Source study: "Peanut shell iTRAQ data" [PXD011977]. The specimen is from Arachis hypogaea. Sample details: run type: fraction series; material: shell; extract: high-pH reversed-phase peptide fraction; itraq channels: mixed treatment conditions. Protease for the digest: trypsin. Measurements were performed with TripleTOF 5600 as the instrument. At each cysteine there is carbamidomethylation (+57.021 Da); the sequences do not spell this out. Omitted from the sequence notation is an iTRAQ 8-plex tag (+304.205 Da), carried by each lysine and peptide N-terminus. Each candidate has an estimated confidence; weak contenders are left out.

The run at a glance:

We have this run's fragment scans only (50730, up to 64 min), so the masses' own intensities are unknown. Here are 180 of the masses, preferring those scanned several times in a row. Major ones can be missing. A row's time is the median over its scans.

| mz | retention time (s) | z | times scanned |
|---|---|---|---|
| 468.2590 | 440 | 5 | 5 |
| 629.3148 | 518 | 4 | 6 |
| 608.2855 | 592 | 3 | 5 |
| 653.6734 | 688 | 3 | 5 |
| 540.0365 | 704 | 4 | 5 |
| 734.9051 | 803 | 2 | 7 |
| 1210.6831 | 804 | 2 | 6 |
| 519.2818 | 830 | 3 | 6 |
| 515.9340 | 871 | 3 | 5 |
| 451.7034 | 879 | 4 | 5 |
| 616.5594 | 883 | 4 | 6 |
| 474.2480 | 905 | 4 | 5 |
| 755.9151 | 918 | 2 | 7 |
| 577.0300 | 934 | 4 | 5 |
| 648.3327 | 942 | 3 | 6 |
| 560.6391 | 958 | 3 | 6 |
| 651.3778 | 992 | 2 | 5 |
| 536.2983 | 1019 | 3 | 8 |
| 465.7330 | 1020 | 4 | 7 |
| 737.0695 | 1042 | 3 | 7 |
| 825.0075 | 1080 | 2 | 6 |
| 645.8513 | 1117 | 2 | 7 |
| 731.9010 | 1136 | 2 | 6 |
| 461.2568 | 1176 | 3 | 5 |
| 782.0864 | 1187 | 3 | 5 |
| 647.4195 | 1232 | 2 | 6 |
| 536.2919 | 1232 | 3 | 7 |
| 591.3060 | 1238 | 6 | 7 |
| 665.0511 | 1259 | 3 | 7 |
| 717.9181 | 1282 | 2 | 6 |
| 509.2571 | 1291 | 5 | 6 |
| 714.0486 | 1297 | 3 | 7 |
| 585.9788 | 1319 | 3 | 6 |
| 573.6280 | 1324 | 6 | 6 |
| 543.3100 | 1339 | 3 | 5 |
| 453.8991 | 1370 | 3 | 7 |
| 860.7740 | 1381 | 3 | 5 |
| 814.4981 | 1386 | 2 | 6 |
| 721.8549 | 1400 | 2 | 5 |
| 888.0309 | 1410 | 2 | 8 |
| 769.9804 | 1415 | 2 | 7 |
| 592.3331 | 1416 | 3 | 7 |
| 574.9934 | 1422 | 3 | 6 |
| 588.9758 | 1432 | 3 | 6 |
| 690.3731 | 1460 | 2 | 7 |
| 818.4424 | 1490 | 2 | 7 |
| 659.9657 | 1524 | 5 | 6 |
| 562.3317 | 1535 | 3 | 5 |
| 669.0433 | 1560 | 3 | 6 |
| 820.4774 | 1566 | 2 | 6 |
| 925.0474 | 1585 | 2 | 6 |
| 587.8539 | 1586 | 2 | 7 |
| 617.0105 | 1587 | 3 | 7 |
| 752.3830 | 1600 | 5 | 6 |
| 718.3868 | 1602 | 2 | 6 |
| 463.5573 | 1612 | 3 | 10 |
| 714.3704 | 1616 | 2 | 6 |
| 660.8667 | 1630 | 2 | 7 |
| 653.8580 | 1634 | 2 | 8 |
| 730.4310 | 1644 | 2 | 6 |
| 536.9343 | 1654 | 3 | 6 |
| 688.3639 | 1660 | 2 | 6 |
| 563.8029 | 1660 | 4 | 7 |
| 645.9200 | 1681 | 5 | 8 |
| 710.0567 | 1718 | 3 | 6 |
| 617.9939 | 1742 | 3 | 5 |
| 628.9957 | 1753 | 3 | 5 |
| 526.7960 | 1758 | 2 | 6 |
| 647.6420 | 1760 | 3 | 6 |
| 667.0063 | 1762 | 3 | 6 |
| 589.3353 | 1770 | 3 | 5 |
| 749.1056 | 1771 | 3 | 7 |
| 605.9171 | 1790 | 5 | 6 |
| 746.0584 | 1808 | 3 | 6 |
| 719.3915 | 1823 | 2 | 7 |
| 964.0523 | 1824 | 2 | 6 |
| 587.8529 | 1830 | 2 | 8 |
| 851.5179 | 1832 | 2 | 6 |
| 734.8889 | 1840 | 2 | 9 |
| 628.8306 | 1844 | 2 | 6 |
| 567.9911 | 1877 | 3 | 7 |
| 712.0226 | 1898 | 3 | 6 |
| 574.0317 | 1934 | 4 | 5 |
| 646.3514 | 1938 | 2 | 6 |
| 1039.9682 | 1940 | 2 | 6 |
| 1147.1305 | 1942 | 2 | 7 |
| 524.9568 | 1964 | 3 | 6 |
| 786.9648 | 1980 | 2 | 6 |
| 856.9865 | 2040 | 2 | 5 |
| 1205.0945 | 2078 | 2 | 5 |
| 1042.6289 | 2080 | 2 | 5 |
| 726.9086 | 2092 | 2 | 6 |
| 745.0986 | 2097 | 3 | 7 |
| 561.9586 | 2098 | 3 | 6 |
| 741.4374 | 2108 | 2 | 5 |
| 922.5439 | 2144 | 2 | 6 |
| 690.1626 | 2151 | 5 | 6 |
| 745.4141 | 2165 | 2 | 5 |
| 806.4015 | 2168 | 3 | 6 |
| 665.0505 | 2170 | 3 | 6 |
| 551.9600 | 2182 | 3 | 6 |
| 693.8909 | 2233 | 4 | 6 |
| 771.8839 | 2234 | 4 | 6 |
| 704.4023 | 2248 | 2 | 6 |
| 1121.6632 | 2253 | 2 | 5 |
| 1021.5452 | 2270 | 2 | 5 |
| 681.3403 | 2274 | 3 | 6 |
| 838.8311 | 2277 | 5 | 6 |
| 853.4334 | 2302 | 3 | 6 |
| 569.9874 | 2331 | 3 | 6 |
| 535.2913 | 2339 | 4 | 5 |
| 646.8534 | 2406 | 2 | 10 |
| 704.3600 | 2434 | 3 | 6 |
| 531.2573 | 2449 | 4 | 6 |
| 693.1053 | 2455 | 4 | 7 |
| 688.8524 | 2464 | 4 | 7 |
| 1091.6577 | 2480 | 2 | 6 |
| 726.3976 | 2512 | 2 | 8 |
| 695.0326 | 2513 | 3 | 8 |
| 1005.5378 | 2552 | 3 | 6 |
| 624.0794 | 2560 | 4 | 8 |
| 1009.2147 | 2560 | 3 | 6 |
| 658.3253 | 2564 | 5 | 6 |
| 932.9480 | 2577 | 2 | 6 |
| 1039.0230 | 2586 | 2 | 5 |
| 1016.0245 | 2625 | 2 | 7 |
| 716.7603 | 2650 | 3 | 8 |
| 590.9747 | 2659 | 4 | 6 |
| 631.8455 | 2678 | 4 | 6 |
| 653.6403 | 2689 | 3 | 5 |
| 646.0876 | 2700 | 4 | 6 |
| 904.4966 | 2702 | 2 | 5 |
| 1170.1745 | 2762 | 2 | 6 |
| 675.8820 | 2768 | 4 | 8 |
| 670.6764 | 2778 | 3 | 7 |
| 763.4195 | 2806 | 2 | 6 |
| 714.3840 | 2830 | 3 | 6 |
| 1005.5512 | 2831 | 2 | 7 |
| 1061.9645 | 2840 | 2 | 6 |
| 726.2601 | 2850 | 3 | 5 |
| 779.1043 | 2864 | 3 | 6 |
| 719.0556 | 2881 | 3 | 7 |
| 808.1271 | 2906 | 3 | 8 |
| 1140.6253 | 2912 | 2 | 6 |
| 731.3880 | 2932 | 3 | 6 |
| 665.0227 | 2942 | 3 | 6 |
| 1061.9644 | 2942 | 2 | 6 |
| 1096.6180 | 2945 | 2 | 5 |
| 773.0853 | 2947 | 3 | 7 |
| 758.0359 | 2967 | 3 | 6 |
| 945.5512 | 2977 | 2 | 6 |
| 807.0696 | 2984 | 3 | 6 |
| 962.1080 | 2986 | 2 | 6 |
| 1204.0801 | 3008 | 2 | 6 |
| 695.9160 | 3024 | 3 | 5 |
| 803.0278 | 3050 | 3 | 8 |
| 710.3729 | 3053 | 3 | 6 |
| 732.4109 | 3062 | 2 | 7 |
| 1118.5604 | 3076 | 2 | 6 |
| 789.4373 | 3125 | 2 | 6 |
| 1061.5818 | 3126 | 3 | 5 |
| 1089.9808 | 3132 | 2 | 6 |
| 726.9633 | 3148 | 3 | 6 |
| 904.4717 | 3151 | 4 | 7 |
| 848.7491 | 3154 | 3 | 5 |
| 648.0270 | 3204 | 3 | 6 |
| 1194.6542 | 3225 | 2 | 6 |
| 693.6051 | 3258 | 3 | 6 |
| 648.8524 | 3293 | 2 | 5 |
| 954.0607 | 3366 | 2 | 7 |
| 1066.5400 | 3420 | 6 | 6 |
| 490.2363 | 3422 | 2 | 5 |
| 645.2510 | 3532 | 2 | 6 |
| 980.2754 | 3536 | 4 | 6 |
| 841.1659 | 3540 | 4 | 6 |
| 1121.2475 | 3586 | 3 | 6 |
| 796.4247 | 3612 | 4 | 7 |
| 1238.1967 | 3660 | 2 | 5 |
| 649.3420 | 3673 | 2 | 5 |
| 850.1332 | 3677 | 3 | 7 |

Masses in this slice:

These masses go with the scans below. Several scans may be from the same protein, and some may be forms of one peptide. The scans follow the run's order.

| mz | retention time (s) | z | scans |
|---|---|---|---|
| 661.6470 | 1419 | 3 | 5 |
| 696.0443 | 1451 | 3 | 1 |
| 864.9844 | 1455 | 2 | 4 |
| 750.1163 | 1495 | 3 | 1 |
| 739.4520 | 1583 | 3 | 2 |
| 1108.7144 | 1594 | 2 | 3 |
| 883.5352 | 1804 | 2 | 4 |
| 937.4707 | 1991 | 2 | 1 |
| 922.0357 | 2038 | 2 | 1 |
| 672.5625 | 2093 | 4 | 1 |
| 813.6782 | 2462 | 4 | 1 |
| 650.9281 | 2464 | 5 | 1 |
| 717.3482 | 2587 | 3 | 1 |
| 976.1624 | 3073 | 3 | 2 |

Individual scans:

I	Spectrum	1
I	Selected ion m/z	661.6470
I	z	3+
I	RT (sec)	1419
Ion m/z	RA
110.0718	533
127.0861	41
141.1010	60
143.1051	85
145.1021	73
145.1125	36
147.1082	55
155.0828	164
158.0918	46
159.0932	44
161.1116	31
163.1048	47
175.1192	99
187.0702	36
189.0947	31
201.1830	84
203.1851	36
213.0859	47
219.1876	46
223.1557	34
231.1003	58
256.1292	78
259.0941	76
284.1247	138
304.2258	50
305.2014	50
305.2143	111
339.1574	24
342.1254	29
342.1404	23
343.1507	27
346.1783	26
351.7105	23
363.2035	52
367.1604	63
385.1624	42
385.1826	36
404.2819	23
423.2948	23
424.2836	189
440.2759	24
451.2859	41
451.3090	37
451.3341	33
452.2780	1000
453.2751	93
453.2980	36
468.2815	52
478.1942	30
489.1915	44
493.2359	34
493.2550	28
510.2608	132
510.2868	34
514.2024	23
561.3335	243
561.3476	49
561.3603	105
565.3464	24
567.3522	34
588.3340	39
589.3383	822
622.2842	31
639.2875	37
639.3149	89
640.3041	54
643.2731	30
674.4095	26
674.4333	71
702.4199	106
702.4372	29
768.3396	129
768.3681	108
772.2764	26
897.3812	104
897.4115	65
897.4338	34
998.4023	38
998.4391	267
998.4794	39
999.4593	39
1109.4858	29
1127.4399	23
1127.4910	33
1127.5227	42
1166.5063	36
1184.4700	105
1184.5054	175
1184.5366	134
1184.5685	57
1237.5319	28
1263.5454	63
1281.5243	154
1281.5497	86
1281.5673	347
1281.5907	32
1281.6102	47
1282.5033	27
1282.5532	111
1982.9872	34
Candidate: FHLPGETEEEFSTR (secure)
Peaks accounted for:
175.12 y1
363.20 y3
510.26 y4
639.31 y5
768.34 y6
897.38 y7
998.44 y8
1127.49 y9
1184.51 y10
1281.57 y11
452.28 b1
589.34 b2
702.42 b3
351.71 b3(2+)
158.09 y1-17
346.18 y3-17
493.24 y4-17
622.28 y5-17
1109.49 y9-18
1166.51 y10-18
1263.55 y11-18
424.28 a1
561.35 a2
674.43 a3
127.09 internal PG-28
155.08 internal PG
187.07 internal GE
259.09 internal EE
284.12 internal PGE
110.07 imm H
305.21 whole tag

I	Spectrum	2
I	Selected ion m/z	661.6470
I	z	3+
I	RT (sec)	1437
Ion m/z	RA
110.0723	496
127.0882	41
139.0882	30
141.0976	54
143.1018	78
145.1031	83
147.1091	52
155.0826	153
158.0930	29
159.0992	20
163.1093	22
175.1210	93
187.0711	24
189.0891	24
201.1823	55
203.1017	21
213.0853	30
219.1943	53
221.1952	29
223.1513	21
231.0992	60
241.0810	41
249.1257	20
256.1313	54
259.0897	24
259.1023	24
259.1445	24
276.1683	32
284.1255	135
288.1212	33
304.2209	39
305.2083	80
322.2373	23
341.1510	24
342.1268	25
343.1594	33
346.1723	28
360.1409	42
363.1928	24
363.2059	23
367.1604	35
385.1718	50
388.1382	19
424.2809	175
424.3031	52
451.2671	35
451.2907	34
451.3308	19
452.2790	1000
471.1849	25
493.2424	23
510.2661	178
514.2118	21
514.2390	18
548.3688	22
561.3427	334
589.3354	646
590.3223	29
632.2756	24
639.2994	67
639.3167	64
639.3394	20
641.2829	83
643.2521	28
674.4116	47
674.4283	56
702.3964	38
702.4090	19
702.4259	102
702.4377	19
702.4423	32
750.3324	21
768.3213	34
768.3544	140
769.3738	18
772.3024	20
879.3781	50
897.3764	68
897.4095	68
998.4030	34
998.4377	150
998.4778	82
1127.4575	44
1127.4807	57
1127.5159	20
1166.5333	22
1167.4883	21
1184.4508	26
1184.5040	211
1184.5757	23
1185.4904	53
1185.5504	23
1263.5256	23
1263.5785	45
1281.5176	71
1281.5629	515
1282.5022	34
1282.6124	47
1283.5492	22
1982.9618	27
Same precursor as scan 1 and at about the same time. Shared peaks include that scan's y1, y4, y5, y6, y8, y9, y10 and y11.
Candidate: FHLPGETEEEFSTR (secure)
Peaks accounted for:
175.12 y1
276.17 y2
363.19 y3
510.27 y4
639.32 y5
768.35 y6
897.41 y7
998.44 y8
1127.48 y9
1184.50 y10
1281.56 y11
641.28 y11(2+)
452.28 b1
589.34 b2
702.43 b3
158.09 y1-17
259.14 y2-17
346.17 y3-17
493.24 y4-17
750.33 y6-18
879.38 y7-18
1167.49 y10-17
1263.53 y11-18
632.28 y11-18(2+)
424.28 a1
561.34 a2
674.43 a3
127.09 internal PG-28
155.08 internal PG
187.07 internal GE
203.10 internal ET-28
213.09 internal ET-18
231.10 internal ET
284.13 internal PGE
288.12 internal GET
342.13 internal ETE-18
360.14 internal ETE
385.17 internal PGET
514.21 internal PGETE
643.25 internal PGETEE
110.07 imm H

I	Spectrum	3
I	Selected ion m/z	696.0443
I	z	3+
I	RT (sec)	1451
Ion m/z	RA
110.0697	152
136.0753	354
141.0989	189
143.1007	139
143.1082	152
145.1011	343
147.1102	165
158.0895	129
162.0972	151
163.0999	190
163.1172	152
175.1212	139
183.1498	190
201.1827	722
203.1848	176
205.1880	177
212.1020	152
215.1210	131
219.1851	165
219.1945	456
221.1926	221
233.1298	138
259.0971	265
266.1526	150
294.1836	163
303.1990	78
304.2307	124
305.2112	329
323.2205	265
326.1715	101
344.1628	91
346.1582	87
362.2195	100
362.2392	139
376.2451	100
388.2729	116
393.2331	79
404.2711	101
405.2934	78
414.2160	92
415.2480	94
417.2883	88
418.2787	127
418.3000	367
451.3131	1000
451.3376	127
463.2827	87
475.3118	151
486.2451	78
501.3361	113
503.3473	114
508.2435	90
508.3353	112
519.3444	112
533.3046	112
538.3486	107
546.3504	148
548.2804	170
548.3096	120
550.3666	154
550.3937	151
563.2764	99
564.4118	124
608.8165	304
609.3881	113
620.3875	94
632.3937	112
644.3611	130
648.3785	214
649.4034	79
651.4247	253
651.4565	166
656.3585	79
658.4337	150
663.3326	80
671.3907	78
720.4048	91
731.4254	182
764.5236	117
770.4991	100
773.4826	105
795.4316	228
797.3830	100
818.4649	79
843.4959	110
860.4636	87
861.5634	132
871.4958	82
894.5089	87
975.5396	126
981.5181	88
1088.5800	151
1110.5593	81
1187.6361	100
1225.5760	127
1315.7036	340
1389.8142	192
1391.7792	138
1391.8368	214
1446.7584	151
Candidate: ITEM[Oxidation]VSEDPLTVK (secure)
Peaks accounted for:
451.31 y1
550.39 y2
651.42 y3
764.52 y4
861.56 y5
418.30 b1
519.34 b2
648.38 b3
795.43 b4
981.52 b6
1110.56 b7
1225.58 b8
501.34 b2-18
731.43 b4-64
620.39 a3
305.21 whole tag

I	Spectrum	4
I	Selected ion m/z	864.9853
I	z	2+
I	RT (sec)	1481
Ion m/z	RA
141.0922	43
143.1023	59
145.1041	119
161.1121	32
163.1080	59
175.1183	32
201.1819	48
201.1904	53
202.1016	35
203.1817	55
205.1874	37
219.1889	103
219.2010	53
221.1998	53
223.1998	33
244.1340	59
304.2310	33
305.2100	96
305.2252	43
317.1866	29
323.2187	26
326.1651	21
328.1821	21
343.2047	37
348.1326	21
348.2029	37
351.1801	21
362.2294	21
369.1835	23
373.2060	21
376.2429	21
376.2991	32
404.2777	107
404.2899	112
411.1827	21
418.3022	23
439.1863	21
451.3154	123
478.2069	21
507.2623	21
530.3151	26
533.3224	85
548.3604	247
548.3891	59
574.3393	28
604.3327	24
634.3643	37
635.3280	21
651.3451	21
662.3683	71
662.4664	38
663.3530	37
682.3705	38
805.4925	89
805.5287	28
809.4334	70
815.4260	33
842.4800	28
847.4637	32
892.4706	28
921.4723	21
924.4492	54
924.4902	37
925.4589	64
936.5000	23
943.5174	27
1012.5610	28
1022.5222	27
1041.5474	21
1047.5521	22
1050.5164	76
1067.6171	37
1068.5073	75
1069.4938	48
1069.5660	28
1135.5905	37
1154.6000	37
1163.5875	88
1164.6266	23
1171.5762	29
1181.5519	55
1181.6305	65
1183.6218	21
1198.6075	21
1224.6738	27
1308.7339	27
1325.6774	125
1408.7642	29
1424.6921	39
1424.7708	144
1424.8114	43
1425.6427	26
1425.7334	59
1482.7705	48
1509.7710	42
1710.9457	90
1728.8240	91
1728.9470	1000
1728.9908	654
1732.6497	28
Candidate: VEEFDGSLPK (secure)
Peaks accounted for:
451.32 y1
548.36 y2
805.49 y5
1067.62 y7
1325.68 y9
663.35 y9(2+)
404.28 b1
533.32 b2
662.37 b3
809.43 b4
924.45 b5
1068.51 b7
1050.52 b7-18
1163.59 b8-18
634.36 a3
1728.95 precursor
305.21 whole tag

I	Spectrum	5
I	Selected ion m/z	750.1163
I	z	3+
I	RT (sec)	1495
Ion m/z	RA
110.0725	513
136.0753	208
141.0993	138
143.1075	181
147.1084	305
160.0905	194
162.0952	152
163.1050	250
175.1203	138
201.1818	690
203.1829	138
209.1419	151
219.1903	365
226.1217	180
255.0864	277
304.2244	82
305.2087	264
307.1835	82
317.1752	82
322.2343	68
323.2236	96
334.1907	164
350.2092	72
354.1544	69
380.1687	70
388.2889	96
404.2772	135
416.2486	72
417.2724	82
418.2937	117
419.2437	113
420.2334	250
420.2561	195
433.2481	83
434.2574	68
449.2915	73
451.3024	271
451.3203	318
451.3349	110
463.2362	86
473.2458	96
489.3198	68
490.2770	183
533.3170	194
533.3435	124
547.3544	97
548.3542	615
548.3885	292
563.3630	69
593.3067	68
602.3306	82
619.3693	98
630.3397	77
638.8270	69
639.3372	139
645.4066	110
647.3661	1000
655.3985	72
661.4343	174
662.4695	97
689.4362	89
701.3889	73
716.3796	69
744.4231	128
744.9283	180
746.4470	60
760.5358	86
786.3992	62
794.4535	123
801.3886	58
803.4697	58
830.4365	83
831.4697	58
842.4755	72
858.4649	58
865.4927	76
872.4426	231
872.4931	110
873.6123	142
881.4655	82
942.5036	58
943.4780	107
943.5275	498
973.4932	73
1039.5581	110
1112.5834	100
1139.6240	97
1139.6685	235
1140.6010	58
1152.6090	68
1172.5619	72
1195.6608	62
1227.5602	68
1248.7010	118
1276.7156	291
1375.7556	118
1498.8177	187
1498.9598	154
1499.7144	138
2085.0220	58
Candidate: DINPQAPVHVLVIPK (secure)
Peaks accounted for:
451.32 y1
760.54 y4
873.61 y5
420.23 b1
533.32 b2
647.37 b3
744.42 b4
872.49 b5
943.53 b6
1139.62 b8
1276.72 b9
1375.76 b10
744.93 b11(2+)
794.45 b12(2+)
630.34 b3-17
842.48 b13-17(2+)
619.37 a3
1248.70 a9
334.19 internal PVH
449.29 internal VHVL
645.41 internal PVHVLV
110.07 imm H

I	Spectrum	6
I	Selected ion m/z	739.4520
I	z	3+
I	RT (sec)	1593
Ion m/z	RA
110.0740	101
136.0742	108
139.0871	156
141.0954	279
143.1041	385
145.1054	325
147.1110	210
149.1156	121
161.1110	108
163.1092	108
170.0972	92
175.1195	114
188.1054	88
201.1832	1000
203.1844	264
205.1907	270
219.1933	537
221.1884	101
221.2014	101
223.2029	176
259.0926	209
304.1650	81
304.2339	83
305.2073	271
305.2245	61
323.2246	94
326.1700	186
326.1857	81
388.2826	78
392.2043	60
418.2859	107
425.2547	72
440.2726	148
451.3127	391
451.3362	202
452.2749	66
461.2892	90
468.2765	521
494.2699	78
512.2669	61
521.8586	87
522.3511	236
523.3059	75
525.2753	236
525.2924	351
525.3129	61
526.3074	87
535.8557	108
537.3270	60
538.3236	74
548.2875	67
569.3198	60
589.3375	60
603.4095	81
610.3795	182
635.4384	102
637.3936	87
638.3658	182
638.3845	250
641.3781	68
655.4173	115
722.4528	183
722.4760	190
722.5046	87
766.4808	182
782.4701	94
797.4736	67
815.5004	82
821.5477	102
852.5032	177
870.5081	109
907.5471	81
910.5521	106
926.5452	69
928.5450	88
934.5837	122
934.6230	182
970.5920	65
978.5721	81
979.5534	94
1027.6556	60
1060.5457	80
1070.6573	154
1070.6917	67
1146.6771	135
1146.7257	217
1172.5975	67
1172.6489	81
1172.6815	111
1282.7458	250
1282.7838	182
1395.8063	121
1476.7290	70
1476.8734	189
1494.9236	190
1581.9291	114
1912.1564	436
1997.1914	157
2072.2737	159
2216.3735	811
Candidate: YGIKPDLVSLAK (secure)
Peaks accounted for:
451.31 y1
522.35 y2
635.44 y3
722.48 y4
821.55 y5
934.62 y6
1146.73 y8
468.28 b1
525.29 b2
638.38 b3
1070.69 b4
1282.75 b6
1494.92 b8
1581.93 b9
782.47 b9-18(2+)
440.27 a1
610.38 a3
2216.37 precursor
326.17 internal PDL
603.41 internal GIK
136.07 imm Y

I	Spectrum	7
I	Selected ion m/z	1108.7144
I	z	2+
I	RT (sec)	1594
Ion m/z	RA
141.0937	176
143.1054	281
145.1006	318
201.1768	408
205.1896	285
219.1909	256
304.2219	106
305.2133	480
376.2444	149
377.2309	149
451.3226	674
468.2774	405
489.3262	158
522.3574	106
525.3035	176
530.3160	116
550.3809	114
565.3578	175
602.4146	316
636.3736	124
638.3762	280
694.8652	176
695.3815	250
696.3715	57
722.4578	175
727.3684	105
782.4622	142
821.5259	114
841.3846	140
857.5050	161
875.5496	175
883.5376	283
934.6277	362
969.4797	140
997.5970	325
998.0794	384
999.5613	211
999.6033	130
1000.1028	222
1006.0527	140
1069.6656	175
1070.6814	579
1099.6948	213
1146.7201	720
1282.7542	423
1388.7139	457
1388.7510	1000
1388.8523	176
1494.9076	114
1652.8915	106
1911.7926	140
Same neutral mass as scan 6, in a different charge state and at about the same time. Recurring here: that scan's b3, b4, b6, b8, y1, y2, y6 and y8.
Candidate: YGIKPDLVSLAK (secure)
Peaks accounted for:
451.32 y1
522.36 y2
722.46 y4
821.53 y5
934.63 y6
1146.72 y8
468.28 b1
525.30 b2
638.38 b3
1070.68 b4
1282.75 b6
1494.91 b8
883.54 b11(2+)
782.46 b9-18(2+)
1099.69 precursor-18(2+)
305.21 whole tag

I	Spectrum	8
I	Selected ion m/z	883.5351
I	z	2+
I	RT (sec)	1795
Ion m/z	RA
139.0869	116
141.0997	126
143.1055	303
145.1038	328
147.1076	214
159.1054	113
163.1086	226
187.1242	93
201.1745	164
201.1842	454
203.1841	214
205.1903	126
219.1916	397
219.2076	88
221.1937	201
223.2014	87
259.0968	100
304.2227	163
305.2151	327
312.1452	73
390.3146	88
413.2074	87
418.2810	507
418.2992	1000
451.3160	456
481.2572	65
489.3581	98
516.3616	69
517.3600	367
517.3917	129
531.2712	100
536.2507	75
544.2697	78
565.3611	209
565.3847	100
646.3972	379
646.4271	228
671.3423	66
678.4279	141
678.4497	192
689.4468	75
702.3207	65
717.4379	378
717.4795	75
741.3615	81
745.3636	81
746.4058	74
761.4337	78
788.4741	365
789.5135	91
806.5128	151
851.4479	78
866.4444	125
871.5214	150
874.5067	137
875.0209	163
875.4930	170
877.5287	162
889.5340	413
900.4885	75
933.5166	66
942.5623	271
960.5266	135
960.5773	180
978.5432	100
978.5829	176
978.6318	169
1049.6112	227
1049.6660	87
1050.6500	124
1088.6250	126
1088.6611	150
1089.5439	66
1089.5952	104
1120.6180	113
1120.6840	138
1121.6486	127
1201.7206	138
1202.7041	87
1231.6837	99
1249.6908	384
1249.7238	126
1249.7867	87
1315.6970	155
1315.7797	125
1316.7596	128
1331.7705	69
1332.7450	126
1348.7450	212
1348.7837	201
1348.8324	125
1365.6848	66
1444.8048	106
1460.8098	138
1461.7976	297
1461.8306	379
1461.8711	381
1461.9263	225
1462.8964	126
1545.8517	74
Candidate: LVEAATAQLNK (secure)
Peaks accounted for:
451.32 y1
565.36 y2
678.45 y3
806.51 y4
877.53 y5
978.58 y6
1049.61 y7
1120.68 y8
1249.69 y9
1348.78 y10
418.30 b1
517.36 b2
646.40 b3
717.44 b4
788.47 b5
889.53 b6
960.58 b7
1088.63 b8
1201.72 b9
1231.68 y9-18
1331.77 y10-17
871.52 b6-18
942.56 b7-18
689.45 a4
875.02 precursor-17(2+)
305.22 whole tag

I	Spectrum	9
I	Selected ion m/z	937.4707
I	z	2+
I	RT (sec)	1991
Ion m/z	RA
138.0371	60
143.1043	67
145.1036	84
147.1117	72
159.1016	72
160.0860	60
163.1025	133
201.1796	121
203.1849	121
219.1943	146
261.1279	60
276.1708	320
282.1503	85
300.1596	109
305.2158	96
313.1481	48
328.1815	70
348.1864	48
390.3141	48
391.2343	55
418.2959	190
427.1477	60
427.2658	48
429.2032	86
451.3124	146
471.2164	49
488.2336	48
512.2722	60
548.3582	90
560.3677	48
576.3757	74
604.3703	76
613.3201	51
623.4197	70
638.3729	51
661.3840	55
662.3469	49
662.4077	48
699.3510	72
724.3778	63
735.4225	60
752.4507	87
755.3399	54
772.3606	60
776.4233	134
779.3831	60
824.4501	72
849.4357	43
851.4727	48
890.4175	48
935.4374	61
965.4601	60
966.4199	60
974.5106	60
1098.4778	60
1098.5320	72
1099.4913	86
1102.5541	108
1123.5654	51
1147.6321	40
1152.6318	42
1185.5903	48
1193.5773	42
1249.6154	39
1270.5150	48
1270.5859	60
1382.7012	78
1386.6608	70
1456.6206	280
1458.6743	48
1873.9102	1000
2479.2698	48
Candidate: LWGDYYFHPDTR (secure)
Peaks accounted for:
276.17 y2
772.36 y6
935.44 y7
1456.62 y11
418.30 b1
604.37 b2
776.42 b4
1102.55 b6
1249.62 b7
1386.66 b8
471.22 y4-17
755.34 y6-17
576.38 a2
1873.91 precursor

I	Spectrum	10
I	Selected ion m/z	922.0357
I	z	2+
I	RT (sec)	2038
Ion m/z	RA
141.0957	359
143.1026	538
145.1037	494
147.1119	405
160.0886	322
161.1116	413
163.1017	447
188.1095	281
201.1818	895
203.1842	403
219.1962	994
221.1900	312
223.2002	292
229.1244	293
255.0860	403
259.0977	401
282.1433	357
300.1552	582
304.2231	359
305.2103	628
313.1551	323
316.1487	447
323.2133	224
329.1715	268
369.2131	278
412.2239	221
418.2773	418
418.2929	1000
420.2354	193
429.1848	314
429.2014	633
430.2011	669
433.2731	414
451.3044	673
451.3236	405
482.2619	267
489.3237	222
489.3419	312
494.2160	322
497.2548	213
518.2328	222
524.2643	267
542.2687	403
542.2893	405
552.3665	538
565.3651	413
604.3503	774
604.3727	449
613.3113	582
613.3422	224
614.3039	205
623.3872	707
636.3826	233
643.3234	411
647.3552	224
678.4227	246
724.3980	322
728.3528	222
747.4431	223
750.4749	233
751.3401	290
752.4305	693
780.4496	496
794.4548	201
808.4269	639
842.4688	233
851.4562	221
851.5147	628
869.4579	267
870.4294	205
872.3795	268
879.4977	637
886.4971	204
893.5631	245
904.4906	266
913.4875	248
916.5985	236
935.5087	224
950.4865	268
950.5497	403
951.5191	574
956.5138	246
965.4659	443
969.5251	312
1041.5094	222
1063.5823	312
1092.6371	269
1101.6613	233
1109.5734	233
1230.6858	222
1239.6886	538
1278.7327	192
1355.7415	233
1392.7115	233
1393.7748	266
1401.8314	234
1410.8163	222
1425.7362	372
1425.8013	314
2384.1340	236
Candidate: LADFGAAISGANK (probable)
Peaks accounted for:
451.32 y1
565.37 y2
780.45 y5
1092.64 y9
1239.69 y10
1425.74 y12
418.29 b1
489.34 b2
604.35 b3
879.50 b6
305.21 whole tag

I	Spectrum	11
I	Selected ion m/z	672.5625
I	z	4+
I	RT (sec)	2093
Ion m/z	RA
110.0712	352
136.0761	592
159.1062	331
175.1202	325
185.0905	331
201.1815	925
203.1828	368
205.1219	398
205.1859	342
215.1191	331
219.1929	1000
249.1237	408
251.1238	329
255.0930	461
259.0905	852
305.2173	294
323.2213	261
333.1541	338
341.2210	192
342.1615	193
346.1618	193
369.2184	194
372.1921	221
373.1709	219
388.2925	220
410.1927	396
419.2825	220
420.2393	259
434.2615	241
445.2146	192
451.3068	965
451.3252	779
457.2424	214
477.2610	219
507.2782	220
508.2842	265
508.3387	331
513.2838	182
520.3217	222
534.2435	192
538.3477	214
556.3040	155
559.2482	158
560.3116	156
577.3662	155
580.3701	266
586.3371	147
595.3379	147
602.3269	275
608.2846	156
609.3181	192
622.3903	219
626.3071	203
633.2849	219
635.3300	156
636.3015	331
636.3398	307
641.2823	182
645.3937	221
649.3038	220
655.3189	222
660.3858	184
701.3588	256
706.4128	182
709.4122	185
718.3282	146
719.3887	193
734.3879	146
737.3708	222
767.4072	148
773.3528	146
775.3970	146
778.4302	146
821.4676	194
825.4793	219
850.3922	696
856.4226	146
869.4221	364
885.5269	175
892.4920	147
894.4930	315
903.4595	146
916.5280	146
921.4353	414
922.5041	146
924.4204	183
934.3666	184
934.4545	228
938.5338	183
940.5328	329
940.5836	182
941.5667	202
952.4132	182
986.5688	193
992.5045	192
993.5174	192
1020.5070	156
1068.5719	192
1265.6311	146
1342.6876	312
Candidate: SDEVDAVYTYASNVCEEK (probable)
Peaks accounted for:
451.33 y1
580.37 y2
709.41 y3
869.42 y4
507.28 b2
636.30 b3
921.44 b6
1020.51 b7
136.08 imm Y

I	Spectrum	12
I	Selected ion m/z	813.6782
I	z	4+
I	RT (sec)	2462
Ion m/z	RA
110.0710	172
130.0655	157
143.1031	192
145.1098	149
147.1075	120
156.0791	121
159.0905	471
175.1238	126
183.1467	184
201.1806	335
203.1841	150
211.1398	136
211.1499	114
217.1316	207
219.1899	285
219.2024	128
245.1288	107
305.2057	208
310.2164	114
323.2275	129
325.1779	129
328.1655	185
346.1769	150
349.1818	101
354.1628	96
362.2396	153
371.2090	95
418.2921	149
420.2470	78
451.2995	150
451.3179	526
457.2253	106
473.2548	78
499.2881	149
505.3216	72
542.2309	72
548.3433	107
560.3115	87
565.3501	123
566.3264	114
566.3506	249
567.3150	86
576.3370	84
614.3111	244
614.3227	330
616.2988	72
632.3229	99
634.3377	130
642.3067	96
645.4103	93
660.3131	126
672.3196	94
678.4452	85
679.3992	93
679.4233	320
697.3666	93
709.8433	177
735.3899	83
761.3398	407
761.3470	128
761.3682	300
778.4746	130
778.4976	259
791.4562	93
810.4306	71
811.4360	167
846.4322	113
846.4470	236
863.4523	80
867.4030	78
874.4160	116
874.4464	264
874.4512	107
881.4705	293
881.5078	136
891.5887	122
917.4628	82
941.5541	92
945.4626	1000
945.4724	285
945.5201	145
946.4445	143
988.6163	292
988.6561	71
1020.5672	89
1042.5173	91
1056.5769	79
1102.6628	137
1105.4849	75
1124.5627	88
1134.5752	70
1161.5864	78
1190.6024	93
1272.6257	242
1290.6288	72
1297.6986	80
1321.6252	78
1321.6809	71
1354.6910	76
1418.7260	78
Candidate: GHDM[Oxidation]LAPFTAGWQTTDVNPLVIDK at M+1 (probable); alternatively GHDM[Oxidation]LAPFTAGWQ[Deamidated]TTDVNPLVIDK (outside chance); alternatively GHDM[Oxidation]LAPFTAGWQTTDVN[Deamidated]PLVIDK (outside chance)
Fragments explained for the first candidate:
451.32 y1
566.35 y2
679.42 y3
778.50 y4
891.59 y5
988.62 y6
1102.66 y7
945.52 y14(2+)
362.24 b1
499.29 b2
614.32 b3
761.35 b4
874.45 b5
945.47 b6
1042.52 b7
1290.63 b9
1418.73 b11
709.84 b11(2+)
917.46 b14(2+)
548.34 y2-18
1272.63 b9-18
846.45 a5
328.17 internal PFT-18
346.18 internal PFT
660.31 internal PFTAGW
110.07 imm H
159.09 imm W

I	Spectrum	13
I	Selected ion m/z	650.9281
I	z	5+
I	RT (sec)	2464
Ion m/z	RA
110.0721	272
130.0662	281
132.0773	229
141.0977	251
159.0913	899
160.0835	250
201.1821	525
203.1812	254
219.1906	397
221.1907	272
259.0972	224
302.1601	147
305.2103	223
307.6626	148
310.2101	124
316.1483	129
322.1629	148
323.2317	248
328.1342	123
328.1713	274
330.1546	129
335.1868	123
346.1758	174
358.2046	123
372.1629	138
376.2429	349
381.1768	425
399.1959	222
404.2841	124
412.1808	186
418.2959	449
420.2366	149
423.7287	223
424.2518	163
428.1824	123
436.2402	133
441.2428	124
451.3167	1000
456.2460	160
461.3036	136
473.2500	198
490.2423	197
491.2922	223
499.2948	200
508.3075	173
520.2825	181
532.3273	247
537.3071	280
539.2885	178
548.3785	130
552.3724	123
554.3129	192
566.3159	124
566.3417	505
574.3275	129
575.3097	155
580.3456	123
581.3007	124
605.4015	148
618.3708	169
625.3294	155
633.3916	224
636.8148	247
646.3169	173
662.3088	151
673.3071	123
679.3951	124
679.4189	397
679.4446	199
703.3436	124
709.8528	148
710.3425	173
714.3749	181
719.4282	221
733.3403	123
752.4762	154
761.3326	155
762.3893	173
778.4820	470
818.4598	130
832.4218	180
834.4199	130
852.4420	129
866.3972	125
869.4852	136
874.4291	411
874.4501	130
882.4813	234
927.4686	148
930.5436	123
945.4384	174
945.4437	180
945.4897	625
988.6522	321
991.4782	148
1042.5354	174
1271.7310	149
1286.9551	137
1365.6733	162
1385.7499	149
Candidate: GHDM[Oxidation]LAPFTAGWQTTDVNPLVIDK (probable)
Peaks accounted for:
451.32 y1
566.34 y2
679.42 y3
988.65 y6
499.29 b2
307.66 b3(2+)
381.18 b4(2+)
874.43 b5
945.49 b6
473.25 b6(2+)
1042.54 b7
709.85 b11(2+)
927.47 b6-18
636.81 b9-18(2+)
310.21 internal PLV
316.15 internal TDV
346.18 internal PFT
372.16 internal GWQ
424.25 internal VNPL
110.07 imm H
159.09 imm W
305.21 whole tag

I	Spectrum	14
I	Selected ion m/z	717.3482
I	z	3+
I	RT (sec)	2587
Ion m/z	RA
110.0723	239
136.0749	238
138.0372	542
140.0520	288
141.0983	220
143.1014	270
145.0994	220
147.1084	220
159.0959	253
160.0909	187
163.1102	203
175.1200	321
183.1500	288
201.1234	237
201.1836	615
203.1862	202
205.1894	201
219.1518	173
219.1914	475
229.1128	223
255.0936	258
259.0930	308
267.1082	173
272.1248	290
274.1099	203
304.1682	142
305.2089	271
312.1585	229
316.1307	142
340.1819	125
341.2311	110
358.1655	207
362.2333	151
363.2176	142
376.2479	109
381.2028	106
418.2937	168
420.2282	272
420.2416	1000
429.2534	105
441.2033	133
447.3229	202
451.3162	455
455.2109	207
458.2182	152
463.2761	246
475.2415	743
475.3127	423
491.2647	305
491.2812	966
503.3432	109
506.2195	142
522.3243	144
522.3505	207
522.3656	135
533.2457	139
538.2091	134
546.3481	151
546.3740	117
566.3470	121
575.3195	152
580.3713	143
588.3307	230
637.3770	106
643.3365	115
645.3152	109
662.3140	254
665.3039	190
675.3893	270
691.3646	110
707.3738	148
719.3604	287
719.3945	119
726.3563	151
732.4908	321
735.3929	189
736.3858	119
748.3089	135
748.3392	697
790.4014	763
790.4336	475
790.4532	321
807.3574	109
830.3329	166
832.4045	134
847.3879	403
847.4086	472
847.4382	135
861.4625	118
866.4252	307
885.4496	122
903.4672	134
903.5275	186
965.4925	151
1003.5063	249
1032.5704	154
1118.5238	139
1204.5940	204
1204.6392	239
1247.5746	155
Candidate: GLAEDIEN[Deamidated]GVVSADWNR (secure)
Peaks accounted for:
175.12 y1
475.24 y3
748.34 y6
847.41 y7
1003.51 y9
1118.52 y10
1247.57 y11
362.23 b1
475.31 b2
546.35 b3
675.39 b4
790.43 b5
1032.57 b7
1204.59 b9
458.22 y3-17
447.32 a2
272.12 internal N[Deamidated]GV

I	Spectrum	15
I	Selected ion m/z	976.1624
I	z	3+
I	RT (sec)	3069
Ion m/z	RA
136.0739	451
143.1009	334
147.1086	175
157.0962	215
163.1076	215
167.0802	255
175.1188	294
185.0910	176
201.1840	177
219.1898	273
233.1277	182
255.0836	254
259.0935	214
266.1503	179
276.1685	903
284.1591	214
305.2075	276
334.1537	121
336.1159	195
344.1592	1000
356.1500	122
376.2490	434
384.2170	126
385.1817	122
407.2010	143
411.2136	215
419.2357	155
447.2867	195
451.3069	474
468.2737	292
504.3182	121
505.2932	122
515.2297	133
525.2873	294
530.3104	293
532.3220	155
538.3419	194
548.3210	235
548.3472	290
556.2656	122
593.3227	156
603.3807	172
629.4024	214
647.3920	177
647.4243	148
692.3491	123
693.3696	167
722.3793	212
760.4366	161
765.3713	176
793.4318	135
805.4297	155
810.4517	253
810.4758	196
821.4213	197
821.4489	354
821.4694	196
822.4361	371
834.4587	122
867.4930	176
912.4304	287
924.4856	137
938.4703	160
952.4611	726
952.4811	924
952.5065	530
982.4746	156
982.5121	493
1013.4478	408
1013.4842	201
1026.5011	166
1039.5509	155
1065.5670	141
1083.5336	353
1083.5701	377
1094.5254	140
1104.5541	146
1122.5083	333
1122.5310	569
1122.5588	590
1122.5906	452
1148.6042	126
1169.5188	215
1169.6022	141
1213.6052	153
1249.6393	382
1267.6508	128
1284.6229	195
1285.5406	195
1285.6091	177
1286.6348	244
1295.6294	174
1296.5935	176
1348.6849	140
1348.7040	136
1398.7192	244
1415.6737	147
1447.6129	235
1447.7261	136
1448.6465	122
Candidate: AATVYGDTPSVIYDGVTFTWSDTR (secure)
Peaks accounted for:
175.12 y1
276.17 y2
912.43 y7
1013.48 y8
376.25 b1
447.29 b2
647.39 b4
810.48 b5
867.49 b6
982.51 b7
1083.57 b8
1267.65 b10
1094.53 y9-18
629.40 b4-18
1065.57 b8-18
1249.64 b10-18
1348.70 b11-18
266.15 internal PSV-18
284.16 internal PSV
136.07 imm Y

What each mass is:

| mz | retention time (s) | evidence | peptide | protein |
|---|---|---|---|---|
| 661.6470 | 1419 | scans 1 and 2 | FHLPGETEEEFSTR | Uncharacterized protein (A0A445E2J6) |
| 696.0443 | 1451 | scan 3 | ITEM[Oxidation]VSEDPLTVK | Lon protease homolog, mitochondrial (A0A444XK44) |
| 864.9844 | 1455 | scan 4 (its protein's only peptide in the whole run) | VEEFDGSLPK | Serine carboxypeptidase-like (A0A445EBW9) (rests on one peptide) |
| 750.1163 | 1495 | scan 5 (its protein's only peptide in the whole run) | DINPQAPVHVLVIPK | HIT domain-containing protein (A0A444ZIX8) (rests on one peptide) |
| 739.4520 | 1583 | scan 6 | YGIKPDLVSLAK | Uncharacterized protein (A0A445E2J6) |
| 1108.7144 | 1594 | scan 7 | YGIKPDLVSLAK | Uncharacterized protein (A0A445E2J6) |
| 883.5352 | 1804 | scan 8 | LVEAATAQLNK | Uncharacterized protein (A0A445E2J6) |
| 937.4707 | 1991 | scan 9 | LWGDYYFHPDTR | SNU114 homolog (A0A445EN56) |
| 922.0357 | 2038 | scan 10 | LADFGAAISGANK | Lon protease homolog, mitochondrial (A0A444XK44) |
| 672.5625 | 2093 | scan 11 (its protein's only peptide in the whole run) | SDEVDAVYTYASNVCEEK | MD-2-related lipid-recognition domain-containing protein (A0A445C4H6) (rests on one peptide) |
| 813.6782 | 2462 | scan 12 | GHDM[Oxidation]LAPFTAGWQTTDVNPLVIDK at M+1 | Uncharacterized protein (A0A445E2J6) |
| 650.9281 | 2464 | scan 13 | GHDM[Oxidation]LAPFTAGWQTTDVNPLVIDK | Uncharacterized protein (A0A445E2J6) |
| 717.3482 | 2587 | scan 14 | GLAEDIEN[Deamidated]GVVSADWNR | a variant or close relative of SNU114 homolog (A0A445EN56) |
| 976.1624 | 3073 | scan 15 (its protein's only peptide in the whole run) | AATVYGDTPSVIYDGVTFTWSDTR | Acyl-activating enzyme 5, peroxisomal (A0A445C6T5) (rests on one peptide) |

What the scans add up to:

- Scans 1, 2, 6, 7, 8, 12 and 13: 4 peptides of Uncharacterized protein (Ahy_A03g016212, A0A445E2J6). These scans cover residues 62-85, 118-128, 239-252 and 326-337 of its 512 residues.
- Scans 3 and 10: 2 peptides of Lon protease homolog, mitochondrial (Ahy_B09g096340, A0A444XK44). These scans cover residues 213-225 and 281-293 of its 995 residues.
- Scans 9 and 14: 2 peptides of SNU114 homolog (Ahy_A01g001309, A0A445EN56) or of its close relatives.